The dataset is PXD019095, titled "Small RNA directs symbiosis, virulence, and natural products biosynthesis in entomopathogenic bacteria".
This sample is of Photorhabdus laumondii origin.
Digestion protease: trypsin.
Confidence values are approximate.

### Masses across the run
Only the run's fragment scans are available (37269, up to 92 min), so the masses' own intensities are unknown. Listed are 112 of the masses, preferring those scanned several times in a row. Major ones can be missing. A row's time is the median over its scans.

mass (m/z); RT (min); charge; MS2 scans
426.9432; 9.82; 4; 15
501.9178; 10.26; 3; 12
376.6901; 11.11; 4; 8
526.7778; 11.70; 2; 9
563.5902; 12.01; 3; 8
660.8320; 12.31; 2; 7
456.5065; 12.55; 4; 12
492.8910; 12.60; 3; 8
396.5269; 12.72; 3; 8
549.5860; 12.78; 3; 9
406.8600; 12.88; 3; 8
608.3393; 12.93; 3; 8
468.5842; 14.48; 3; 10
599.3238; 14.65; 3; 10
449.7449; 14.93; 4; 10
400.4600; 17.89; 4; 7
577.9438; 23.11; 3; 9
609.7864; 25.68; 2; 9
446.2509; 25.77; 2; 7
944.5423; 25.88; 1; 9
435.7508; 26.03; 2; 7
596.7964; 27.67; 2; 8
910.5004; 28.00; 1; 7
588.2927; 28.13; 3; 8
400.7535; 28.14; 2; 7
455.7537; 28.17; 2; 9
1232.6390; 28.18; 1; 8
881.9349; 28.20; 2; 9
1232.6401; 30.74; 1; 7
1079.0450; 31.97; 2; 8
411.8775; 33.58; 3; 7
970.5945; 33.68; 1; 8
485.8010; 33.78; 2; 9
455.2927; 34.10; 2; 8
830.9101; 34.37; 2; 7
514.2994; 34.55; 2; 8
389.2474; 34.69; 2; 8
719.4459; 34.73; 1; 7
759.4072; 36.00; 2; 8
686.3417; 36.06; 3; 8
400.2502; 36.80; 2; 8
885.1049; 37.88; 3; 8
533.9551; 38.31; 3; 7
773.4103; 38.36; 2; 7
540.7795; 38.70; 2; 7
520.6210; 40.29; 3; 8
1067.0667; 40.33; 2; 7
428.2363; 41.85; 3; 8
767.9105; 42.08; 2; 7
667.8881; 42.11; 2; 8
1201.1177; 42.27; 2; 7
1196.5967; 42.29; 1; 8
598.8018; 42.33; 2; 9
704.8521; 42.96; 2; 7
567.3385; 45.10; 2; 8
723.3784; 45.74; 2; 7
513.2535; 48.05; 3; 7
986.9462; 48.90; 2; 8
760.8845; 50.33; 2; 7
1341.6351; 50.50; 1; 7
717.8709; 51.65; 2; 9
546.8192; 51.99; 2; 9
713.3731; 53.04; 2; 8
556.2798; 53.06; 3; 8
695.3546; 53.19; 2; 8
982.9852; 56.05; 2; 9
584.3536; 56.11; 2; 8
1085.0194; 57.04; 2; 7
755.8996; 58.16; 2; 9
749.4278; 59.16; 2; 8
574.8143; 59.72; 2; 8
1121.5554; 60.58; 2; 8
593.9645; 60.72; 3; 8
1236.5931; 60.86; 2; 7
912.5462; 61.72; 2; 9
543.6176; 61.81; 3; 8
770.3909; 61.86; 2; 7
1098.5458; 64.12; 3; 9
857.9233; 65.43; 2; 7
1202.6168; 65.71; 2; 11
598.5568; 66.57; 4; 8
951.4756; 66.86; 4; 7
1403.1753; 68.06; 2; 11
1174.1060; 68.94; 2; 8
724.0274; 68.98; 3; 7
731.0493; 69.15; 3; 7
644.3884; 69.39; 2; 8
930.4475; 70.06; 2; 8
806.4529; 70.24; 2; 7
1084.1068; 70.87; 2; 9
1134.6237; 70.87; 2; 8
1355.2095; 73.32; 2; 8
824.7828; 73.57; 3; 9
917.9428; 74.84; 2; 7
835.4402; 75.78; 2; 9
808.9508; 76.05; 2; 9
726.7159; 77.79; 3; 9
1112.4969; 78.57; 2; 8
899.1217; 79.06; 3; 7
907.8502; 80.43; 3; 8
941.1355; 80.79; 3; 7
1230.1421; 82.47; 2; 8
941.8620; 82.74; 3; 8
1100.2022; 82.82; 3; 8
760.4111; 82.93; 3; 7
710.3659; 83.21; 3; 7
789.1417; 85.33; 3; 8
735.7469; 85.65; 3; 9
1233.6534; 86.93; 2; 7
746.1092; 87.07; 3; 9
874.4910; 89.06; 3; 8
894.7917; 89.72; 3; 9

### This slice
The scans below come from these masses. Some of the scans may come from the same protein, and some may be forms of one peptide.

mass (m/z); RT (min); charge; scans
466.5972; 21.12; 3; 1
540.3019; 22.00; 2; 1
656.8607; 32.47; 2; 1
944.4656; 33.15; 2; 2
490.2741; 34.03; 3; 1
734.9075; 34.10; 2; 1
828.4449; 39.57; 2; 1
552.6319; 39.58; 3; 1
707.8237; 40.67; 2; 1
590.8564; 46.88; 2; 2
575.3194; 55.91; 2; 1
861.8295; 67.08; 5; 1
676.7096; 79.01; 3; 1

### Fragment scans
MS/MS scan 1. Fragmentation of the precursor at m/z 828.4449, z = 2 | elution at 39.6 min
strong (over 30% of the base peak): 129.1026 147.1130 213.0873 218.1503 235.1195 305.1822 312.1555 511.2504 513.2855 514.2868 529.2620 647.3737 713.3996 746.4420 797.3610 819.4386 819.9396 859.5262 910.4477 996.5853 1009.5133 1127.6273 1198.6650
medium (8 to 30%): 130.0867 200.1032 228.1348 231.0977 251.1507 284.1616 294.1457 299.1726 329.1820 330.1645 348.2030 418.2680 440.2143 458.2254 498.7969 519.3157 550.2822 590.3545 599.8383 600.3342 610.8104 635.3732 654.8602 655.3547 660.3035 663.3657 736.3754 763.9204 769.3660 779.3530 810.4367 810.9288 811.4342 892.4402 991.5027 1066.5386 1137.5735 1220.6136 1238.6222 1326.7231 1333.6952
Peak assignments: y1-H2O+ (129.1026); y1-NH3+ (130.0867); y1+ (147.1130); int QA (200.1032); b2-H2O+ (213.0873); y2+ (218.1503); int VQ (228.1348); b2+ (231.0977); int HI (251.1507); int VQA (299.1726); y3+ (305.1822); b3-H2O+ (312.1555); int TVQ (329.1820); b3+ (330.1645); y4+ (418.2680); b4-H2O+ (440.2143); b4+ (458.2254); y10++ (498.7969); b5-H2O+ (511.2504); y5+ (519.3157); b5+ (529.2620); y6+ (590.3545); y12++ (599.8383); y12++ 13C (600.3342); b12-H2O++ (610.8104); y7+ (647.3737); y13-H2O++ (654.8602); y13-NH3++ (655.3547); b6+ (660.3035); y14++ (713.3996); y8+ (746.4420); y15++ (763.9204); a7+ (769.3660); b7-H2O+ (779.3530); b7+ (797.3610); precursor-H2O++ (819.4386); precursor-H2O++ 13C (819.9396); y9+ (859.5262); b8-H2O+ (892.4402); b8+ (910.4477); b9-H2O+ (991.5027); y10+ (996.5853); b9+ (1009.5133); b10+ (1066.5386); y11+ (1127.6273); b11+ (1137.5735); y12+ (1198.6650); b12-H2O+ (1220.6136); b12+ (1238.6222); y13+ (1326.7231); b13-H2O+ (1333.6952)
Top candidate: ETVQAMHIVGATLSAK (secure)

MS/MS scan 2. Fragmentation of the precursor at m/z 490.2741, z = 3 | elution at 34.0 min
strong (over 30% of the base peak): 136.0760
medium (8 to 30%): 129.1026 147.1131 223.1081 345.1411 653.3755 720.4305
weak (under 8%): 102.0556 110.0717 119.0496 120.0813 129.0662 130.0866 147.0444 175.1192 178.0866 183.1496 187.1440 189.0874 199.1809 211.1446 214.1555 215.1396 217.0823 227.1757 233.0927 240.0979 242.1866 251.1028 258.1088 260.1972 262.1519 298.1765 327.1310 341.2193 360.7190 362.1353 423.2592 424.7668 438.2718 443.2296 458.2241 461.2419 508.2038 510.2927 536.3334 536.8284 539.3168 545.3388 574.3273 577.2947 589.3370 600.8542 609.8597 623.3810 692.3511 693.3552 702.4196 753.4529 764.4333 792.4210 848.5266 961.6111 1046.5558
Peak assignments: imm. E (102.0556); y1-H2O+ (129.1026); y1-NH3+ (130.0866); imm. Y (136.0760); y1+ (147.1131); int PI-CO (183.1496); int SE-CO (189.0874); int PI (211.1446); int SE (217.0823); a2+ (223.1081); b2-H2O+ (233.0927); int EQ-H2O (240.0979); y2-H2O+ (242.1866); b2+ (251.1028); int EQ (258.1088); y2+ (260.1972); int PIS (298.1765); int SEQ-H2O (327.1310); int SEQ (345.1411); y6++ (360.7190); b3-H2O+ (362.1353); y3+ (423.2592); y7++ (424.7668); int SEQI (458.2241); int PISY (461.2419); b4+ (508.2038); y4+ (510.2927); y9-H2O++ (536.3334); y9-NH3++ (536.8284); y9++ (545.3388); int PISYL (574.3273); y10-H2O++ (600.8542); y10++ (609.8597); y5+ (623.3810); y11++ (653.3755); y6-H2O+ (702.4196); y6+ (720.4305); y7+ (848.5266); y8+ (961.6111); b9+ (1046.5558)
Top candidate: YSEQIKPISYLK (secure)

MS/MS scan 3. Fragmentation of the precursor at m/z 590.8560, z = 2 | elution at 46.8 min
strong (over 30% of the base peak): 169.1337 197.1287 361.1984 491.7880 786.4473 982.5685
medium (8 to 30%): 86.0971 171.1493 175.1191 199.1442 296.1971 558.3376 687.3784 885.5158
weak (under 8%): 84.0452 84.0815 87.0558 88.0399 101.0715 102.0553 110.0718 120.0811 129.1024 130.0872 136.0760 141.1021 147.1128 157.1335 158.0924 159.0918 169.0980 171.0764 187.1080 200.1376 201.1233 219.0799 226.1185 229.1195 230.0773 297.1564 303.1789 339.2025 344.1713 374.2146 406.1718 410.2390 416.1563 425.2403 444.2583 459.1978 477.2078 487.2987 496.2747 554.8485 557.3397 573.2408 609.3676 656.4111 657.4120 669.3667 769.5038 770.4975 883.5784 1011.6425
Peak assignments: imm. E-H2O (84.0452); imm. L/I (86.0971); imm. Q (101.0715); imm. E (102.0553); y1-NH3+ (158.0924); int VP-CO (169.1337); a2+ (171.1493); y1+ (175.1191); int VP (197.1287); b2+ (199.1442); int VE-CO (201.1233); int VE (229.1195); b3+ (296.1971); y2+ (303.1789); y3+ (374.2146); int PVVE (425.2403); y4+ (487.2987); y9++ (491.7880); int PVVEA (496.2747); y5+ (558.3376); int PVVEAL (609.3676); y6-H2O+ (669.3667); y6+ (687.3784); y7+ (786.4473); y8+ (885.5158); y9+ (982.5685)
Top candidate: VVPVVEALAQR (secure)
Probable co-eluting peptide: APQILVLAPTR/2 at m/z 589.87, with b2+ (169.0980); b3+ (297.1564); b4+ (410.2390); y4+ (444.2583); y5+ (557.3397); y6+ (656.4111); y7+ (769.5038)

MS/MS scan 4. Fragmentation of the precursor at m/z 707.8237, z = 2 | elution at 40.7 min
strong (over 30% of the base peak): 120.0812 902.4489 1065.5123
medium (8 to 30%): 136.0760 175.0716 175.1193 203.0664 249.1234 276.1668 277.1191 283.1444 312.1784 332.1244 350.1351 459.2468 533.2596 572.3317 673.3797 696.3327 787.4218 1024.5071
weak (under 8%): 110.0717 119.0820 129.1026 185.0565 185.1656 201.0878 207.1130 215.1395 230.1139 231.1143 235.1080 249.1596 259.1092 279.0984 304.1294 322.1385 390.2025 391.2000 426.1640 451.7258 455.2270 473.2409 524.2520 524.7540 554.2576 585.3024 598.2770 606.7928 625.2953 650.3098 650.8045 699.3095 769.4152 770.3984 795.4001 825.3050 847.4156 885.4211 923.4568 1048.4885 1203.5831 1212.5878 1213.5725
Peak assignments: nothing assigned
Top candidate: unidentified
Seems to contain ions of: EFITQVAAYDTR/2 at m/z 707.36, with y1+ (175.1193); y2+ (276.1668); b2+ (277.1191); b3+ (390.2025); y3+ (391.2000); y4+ (554.2576); y5+ (625.2953); y6+ (696.3327); y7+ (795.4001); y8+ (923.4568); y9+ (1024.5071)

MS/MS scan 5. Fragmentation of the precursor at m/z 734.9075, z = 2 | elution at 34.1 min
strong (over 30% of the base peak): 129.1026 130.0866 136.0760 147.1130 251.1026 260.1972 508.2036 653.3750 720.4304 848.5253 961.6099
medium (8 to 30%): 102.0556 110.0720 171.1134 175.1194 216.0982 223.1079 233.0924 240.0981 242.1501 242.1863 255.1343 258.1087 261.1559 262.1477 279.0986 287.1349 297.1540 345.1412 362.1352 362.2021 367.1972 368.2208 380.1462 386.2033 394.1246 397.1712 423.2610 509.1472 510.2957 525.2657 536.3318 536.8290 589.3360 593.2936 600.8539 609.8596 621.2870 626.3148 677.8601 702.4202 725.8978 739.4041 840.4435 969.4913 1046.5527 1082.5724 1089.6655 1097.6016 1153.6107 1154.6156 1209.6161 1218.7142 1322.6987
Same neutral mass as scan 2, at another charge and at about the same time. Recurring here: that scan's y2+, y3+, y4+, y6+, y7+, y8+, y10++ and y11++.
Peak assignments: imm. E (102.0556); y1-H2O+ (129.1026); y1-NH3+ (130.0866); imm. Y (136.0760); y1+ (147.1130); a2+ (223.1079); b2-H2O+ (233.0924); int EQ-H2O (240.0981); int QI (242.1501); y2-H2O+ (242.1863); b2+ (251.1026); int EQ (258.1087); y2+ (260.1972); int SEQ (345.1412); b3-H2O+ (362.1352); b3+ (380.1462); y3+ (423.2610); b4+ (508.2036); y4+ (510.2957); y9-H2O++ (536.3318); y9-NH3++ (536.8290); a5+ (593.2936); y10-H2O++ (600.8539); y10++ (609.8596); b5+ (621.2870); y11++ (653.3750); y6-H2O+ (702.4202); y6+ (720.4304); precursor-H2O++ (725.8978); y7+ (848.5253); y8+ (961.6099); b9+ (1046.5527); y9+ (1089.6655); b10+ (1209.6161); y10+ (1218.7142); b11+ (1322.6987)
Top candidate: YSEQIKPISYLK (secure)
Probable co-eluting peptide: VSQALETLTYTNK/2 at m/z 734.39, with y2+ (261.1559); y3+ (362.2021); b4+ (386.2033); y4+ (525.2657); y5+ (626.3148); y6+ (739.4041); y7+ (840.4435); y8+ (969.4913); y9+ (1082.5724); y10+ (1153.6107)

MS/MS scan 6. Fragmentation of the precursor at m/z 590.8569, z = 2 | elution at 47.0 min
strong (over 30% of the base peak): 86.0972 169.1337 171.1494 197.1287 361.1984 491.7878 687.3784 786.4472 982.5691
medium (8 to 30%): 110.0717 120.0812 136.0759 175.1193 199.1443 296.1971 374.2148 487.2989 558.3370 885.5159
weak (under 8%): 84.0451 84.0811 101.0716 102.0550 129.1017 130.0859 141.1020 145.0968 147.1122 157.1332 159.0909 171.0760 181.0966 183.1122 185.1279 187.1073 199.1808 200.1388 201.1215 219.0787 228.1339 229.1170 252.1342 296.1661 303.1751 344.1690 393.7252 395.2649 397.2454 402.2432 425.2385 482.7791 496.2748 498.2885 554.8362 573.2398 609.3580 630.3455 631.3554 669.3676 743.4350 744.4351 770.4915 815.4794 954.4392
The same precursor as scan 3 and at about the same time. Recurring here: scan 3's y3+, y4+, y5+, y6+, y7+, y8+, y9+ and y9++.
Peak assignments: imm. E-H2O (84.0451); imm. L/I (86.0972); imm. Q (101.0716); imm. E (102.0550); int AL-CO (157.1332); int VP-CO (169.1337); a2+ (171.1494); y1+ (175.1193); int AL (185.1279); int VP (197.1287); b2+ (199.1443); int VE-CO (201.1215); int VE (229.1170); b3+ (296.1971); y2+ (303.1751); y3+ (374.2148); y7++ (393.7252); b4+ (395.2649); int PVVE (425.2385); y9-H2O++ (482.7791); y4+ (487.2989); y9++ (491.7878); int PVVEA (496.2748); y5+ (558.3370); int PVVEAL (609.3580); y6-H2O+ (669.3676); y6+ (687.3784); y7+ (786.4472); y8+ (885.5159); y9+ (982.5691)
Top candidate: VVPVVEALAQR (secure)

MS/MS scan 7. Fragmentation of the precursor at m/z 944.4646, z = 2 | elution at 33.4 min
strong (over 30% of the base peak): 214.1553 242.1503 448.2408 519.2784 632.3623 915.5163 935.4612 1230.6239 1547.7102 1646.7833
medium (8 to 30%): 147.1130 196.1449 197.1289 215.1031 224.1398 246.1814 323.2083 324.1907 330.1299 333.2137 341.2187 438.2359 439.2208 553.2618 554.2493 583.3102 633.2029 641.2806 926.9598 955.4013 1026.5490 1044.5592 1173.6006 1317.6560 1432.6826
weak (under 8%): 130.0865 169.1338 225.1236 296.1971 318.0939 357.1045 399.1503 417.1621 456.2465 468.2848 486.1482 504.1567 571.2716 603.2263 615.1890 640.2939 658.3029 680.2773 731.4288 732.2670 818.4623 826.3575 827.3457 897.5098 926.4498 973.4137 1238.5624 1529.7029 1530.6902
Peak assignments: nothing assigned
Top candidate: unassigned

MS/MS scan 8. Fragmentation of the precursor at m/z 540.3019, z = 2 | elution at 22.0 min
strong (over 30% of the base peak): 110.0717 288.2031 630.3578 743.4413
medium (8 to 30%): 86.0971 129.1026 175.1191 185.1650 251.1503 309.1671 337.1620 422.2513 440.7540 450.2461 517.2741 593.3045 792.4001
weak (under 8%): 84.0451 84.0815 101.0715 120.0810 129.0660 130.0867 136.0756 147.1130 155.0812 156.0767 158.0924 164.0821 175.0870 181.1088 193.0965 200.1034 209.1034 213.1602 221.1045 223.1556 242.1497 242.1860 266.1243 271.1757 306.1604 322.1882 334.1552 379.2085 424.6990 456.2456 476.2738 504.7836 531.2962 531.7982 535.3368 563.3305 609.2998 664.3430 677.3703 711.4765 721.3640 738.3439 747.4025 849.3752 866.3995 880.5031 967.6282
Peak assignments: imm. L/I (86.0971); a2+ (101.0715); imm. H (110.0717); b2+ (129.0660); y1-NH3+ (158.0924); y1+ (175.1191); int AH-CO (181.1088); b3+ (200.1034); int AH (209.1034); int HL-CO (223.1556); int HL (251.1503); int GAH (266.1243); y2-NH3+ (271.1757); y2+ (288.2031); a4+ (309.1671); int AHL (322.1882); b4+ (337.1620); int GAHL (379.2085); a5+ (422.2513); y7++ (440.7540); b5+ (450.2461); int LIND (456.2456); y8++ (476.2738); y9++ (504.7836); y4+ (517.2741); precursor-H2O++ (531.2962); a6+ (535.3368); b6+ (563.3305); y5+ (630.3578); b7+ (677.3703); y6+ (743.4413); b8+ (792.4001); y7+ (880.5031)
Top candidate: AGAHLINDIR (secure)

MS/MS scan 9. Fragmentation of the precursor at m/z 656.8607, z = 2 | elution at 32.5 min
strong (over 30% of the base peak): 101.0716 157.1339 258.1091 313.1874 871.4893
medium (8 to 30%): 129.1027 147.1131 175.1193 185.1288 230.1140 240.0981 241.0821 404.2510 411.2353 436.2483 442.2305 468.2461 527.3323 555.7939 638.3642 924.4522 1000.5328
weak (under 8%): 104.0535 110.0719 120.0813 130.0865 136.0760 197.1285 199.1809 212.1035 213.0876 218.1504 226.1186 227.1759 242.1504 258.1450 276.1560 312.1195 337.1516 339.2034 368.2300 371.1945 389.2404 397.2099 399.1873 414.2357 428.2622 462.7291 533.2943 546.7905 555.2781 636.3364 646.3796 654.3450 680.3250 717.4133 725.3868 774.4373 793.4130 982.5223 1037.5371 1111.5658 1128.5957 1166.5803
Peak assignments: imm. Q (101.0716); y1-H2O+ (129.1027); y1-NH3+ (130.0865); y1+ (147.1131); a2+ (157.1339); b2+ (185.1288); y2+ (218.1504); int PGA (226.1186); int QE-CO (230.1140); int QE-H2O (240.0981); int LQ (242.1504); int QE (258.1091); int SVA (258.1450); b3+ (313.1874); int PGAL (339.2034); int LQE (371.1945); y4+ (404.2510); a4+ (414.2357); y9++ (436.2483); b4+ (442.2305); int LQEP (468.2461); y5+ (533.2943); int PGALES (555.2781); y11-H2O++ (555.7939); y6+ (646.3796); y7+ (717.4133); y8+ (774.4373); y9+ (871.4893); y10-H2O+ (982.5223); y10+ (1000.5328); y11-NH3+ (1111.5658); y11+ (1128.5957)
Top candidate: ALQEPGALESVAK (secure)

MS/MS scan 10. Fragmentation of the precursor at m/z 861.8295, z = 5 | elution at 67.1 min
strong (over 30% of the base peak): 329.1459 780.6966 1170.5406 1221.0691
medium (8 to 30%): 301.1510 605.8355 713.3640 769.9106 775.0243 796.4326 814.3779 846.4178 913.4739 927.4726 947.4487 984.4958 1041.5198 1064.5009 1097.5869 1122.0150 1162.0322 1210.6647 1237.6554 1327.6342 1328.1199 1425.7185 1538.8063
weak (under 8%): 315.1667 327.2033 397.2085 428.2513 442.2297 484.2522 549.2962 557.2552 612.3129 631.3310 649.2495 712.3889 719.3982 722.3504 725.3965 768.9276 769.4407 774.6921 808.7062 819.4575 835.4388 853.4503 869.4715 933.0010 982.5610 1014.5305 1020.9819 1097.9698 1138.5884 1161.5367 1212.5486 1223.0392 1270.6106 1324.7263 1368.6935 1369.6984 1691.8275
Peak assignments: a3+ (301.1510); int NVT (315.1667); int NVL (327.2033); b3+ (329.1459); int LNVT (428.2513); b4+ (442.2297); y4+ (484.2522); b5+ (557.2552); y5+ (612.3129); int PDSFSD (649.2495); b13++ (713.3640); y6+ (725.3965); b14++ (769.9106); y22+++ (780.6966); y7+ (796.4326); y23+++ (814.3779); y16++ (846.4178); b8+ (913.4739); y8+ (927.4726); b17++ (933.0010); y18++ (947.4487); y19++ (1020.9819); y9+ (1041.5198); y20++ (1064.5009); y21++ (1122.0150); b10+ (1138.5884); y22-H2O++ (1161.5367); y22-NH3++ (1162.0322); y22++ (1170.5406); y23++ (1221.0691); b11+ (1237.6554); y24++ (1270.6106); y25++ (1327.6342); y25++ 13C (1328.1199); b12+ (1368.6935); y12+ (1369.6984); b13+ (1425.7185); b14+ (1538.8063); y16+ (1691.8275)
Top candidate: DNVLDLSRPQVMGILNVTPDSFSDGGAHNTLNMALQHAEK (secure)

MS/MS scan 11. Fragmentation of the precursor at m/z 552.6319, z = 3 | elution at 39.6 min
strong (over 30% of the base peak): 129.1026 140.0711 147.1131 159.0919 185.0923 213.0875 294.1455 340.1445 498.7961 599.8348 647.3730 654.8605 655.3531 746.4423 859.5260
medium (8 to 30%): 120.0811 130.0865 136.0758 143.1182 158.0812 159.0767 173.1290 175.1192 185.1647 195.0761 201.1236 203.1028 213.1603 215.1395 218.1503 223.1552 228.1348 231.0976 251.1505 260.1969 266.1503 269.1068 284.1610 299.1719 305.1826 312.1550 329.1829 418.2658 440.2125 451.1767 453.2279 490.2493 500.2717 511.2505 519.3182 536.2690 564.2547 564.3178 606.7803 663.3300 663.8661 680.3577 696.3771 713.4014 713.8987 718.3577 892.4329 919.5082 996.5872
The same neutral mass as scan 1, in a different charge state and at about the same time. Shared peaks include that scan's y5+, y7+, y8+, y9+, y10+, y10++, y12++ and y14++.
Peak assignments: y1-H2O+ (129.1026); y1-NH3+ (130.0865); y1+ (147.1131); int SA (159.0767); int IV-CO (185.1647); y2-NH3+ (201.1236); a2+ (203.1028); b2-H2O+ (213.0875); int IV (213.1603); int TL (215.1395); y2+ (218.1503); int HI-CO (223.1552); int VQ (228.1348); b2+ (231.0976); int HI (251.1505); int MH (269.1068); int VQA (299.1719); y3+ (305.1826); b3-H2O+ (312.1550); int TVQ (329.1829); int AMH (340.1445); y4+ (418.2658); b4-H2O+ (440.2125); int AMHI (453.2279); y10++ (498.7961); b5-H2O+ (511.2505); y5+ (519.3182); y11++ (564.3178); y12++ (599.8348); y7+ (647.3730); y13-H2O++ (654.8605); y13-NH3++ (655.3531); y13++ (663.8661); y14++ (713.4014); y14++ 13C (713.8987); y8+ (746.4423); y9+ (859.5260); b8-H2O+ (892.4329); y10+ (996.5872)
Top candidate: ETVQAMHIVGATLSAK (secure)

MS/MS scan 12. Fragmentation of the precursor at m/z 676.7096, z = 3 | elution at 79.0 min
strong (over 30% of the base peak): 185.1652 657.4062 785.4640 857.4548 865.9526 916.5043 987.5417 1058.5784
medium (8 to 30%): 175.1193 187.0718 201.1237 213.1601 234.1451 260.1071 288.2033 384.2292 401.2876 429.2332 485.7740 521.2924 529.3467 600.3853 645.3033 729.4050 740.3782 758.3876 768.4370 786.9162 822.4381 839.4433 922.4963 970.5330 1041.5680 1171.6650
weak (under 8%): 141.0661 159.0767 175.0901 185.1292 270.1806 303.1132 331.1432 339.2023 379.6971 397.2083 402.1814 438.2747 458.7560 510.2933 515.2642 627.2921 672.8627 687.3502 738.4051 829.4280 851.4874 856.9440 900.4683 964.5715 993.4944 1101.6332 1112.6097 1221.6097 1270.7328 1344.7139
Peak assignments: y1+ (175.1193); int IA (185.1292); a2+ (185.1652); b2+ (213.1601); int MQ (260.1071); b3+ (270.1806); y2+ (288.2033); int AC[Carbamidomethyl]A (303.1132); int VAC[Carbamidomethyl] (331.1432); b4-H2O+ (339.2023); y3+ (401.2876); int VAC[Carbamidomethyl]A (402.1814); b5-H2O+ (438.2747); y8++ (458.7560); y4+ (529.3467); y5+ (600.3853); y6+ (657.4062); b7+ (687.3502); b8-H2O+ (740.3782); b8+ (758.3876); y7-NH3+ (768.4370); y7+ (785.4640); y15++ (786.9162); b9-H2O+ (839.4433); b9+ (857.4548); y8+ (916.5043); b10+ (970.5330); y9+ (987.5417); b11+ (1041.5680); y10+ (1058.5784); b12+ (1112.6097); y11+ (1171.6650); y12+ (1270.7328)
Top candidate: VIGSVAC[Carbamidomethyl]AVIAAMQGAQIIR (secure)
Probable co-eluting peptide: ADLSADINEHLIVELYSK/3 at m/z 677.35, with b2+ (187.0718); y2+ (234.1451); y3+ (397.2083); y4+ (510.2933); y6+ (738.4051); y7+ (851.4874); y8+ (964.5715); y9+ (1101.6332); y11+ (1344.7139)

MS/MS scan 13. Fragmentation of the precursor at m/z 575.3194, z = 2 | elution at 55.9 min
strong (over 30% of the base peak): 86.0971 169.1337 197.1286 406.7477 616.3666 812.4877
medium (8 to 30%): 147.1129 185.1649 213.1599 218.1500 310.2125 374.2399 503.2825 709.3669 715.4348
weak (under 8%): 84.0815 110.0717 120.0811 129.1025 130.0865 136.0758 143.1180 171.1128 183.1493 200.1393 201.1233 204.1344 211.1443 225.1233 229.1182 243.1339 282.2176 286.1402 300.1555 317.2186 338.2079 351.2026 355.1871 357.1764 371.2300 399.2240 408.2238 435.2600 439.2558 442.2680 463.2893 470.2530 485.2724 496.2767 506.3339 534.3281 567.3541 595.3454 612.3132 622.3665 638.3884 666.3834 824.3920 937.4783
Peak assignments: imm. K-NH3 (84.0815); imm. L/I (86.0971); imm. F (120.0811); y1-H2O+ (129.1025); y1-NH3+ (130.0865); y1+ (147.1129); a2+ (185.1649); y2+ (204.1344); b2+ (213.1599); y3+ (351.2026); y7++ (355.1871); y4+ (408.2238); a6+ (567.3541); b6+ (595.3454); y6+ (612.3132); y7+ (709.3669); y8+ (824.3920); y9+ (937.4783)
Top candidate: LVLDPGFGFGK (secure)

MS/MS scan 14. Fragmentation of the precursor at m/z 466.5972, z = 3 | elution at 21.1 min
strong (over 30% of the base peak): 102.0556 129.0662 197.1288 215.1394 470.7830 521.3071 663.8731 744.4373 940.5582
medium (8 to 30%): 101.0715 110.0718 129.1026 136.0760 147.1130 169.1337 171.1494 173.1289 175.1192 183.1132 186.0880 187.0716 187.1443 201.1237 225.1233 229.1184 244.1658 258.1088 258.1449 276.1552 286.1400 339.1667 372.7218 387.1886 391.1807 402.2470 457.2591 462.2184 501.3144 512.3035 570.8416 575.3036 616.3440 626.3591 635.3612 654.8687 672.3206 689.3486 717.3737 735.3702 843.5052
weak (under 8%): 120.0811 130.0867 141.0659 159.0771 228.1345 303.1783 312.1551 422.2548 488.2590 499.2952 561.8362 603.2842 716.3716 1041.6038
Peak assignments: a2+ (101.0715); imm. E (102.0556); b2+ (129.0662); int GE-CO (159.0771); int PV-CO (169.1337); int VT-CO (173.1289); y1+ (175.1192); int VT-H2O (183.1132); int GE (187.0716); int PV (197.1288); int VT (201.1237); int VQ (228.1345); int EV (229.1184); b3+ (258.1088); int GEV (286.1400); y2+ (303.1783); b4-H2O+ (339.1667); y6++ (372.7218); int GEVT (387.1886); y3+ (402.2470); y7++ (422.2548); y8++ (470.7830); y4+ (501.3144); y9-H2O++ (512.3035); y9++ (521.3071); y10-H2O++ (561.8362); y10++ (570.8416); y5+ (616.3440); y11-H2O++ (626.3591); y11++ (635.3612); y12-H2O++ (654.8687); y12++ (663.8731); y6+ (744.4373); y7+ (843.5052); y8+ (940.5582); y9+ (1041.6038)
Top candidate: AGEVTPVKDVVQR (secure)

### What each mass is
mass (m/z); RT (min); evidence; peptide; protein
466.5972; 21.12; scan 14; AGEVTPVKDVVQR; Antitoxin (A0A6L9JMJ7)
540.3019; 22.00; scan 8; AGAHLINDIR; folP
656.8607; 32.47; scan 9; ALQEPGALESVAK; folP
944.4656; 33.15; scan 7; no label; -
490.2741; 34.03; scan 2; YSEQIKPISYLK; Antitoxin (A0A6L9JMJ7)
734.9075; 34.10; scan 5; YSEQIKPISYLK; Antitoxin (A0A6L9JMJ7)
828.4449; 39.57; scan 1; ETVQAMHIVGATLSAK; folP
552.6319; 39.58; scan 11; ETVQAMHIVGATLSAK; folP
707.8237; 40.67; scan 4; no label; -
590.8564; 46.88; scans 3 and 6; VVPVVEALAQR; folP
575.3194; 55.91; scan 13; LVLDPGFGFGK; folP
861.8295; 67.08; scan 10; DNVLDLSRPQVMGILNVTPDSFSDGGAHNTLNMALQHAEK; folP
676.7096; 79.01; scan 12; VIGSVAC[Carbamidomethyl]AVIAAMQGAQIIR; folP

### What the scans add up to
- Scans 1, 3, 6, 8, 9, 10, 11, 12 and 13: 7 peptides of Dihydropteroate synthase (folP, A0A6L9JLY0). These scans cover residues 7-46, 78-88, 109-131, 182-192, 236-255 and 261-276 of its 281 residues.
- Scans 2, 5 and 14: 2 peptides of Antitoxin (GPY51_17570, A0A6L9JMJ7). These scans cover residues 3-14 and 71-83 of its 91 residues.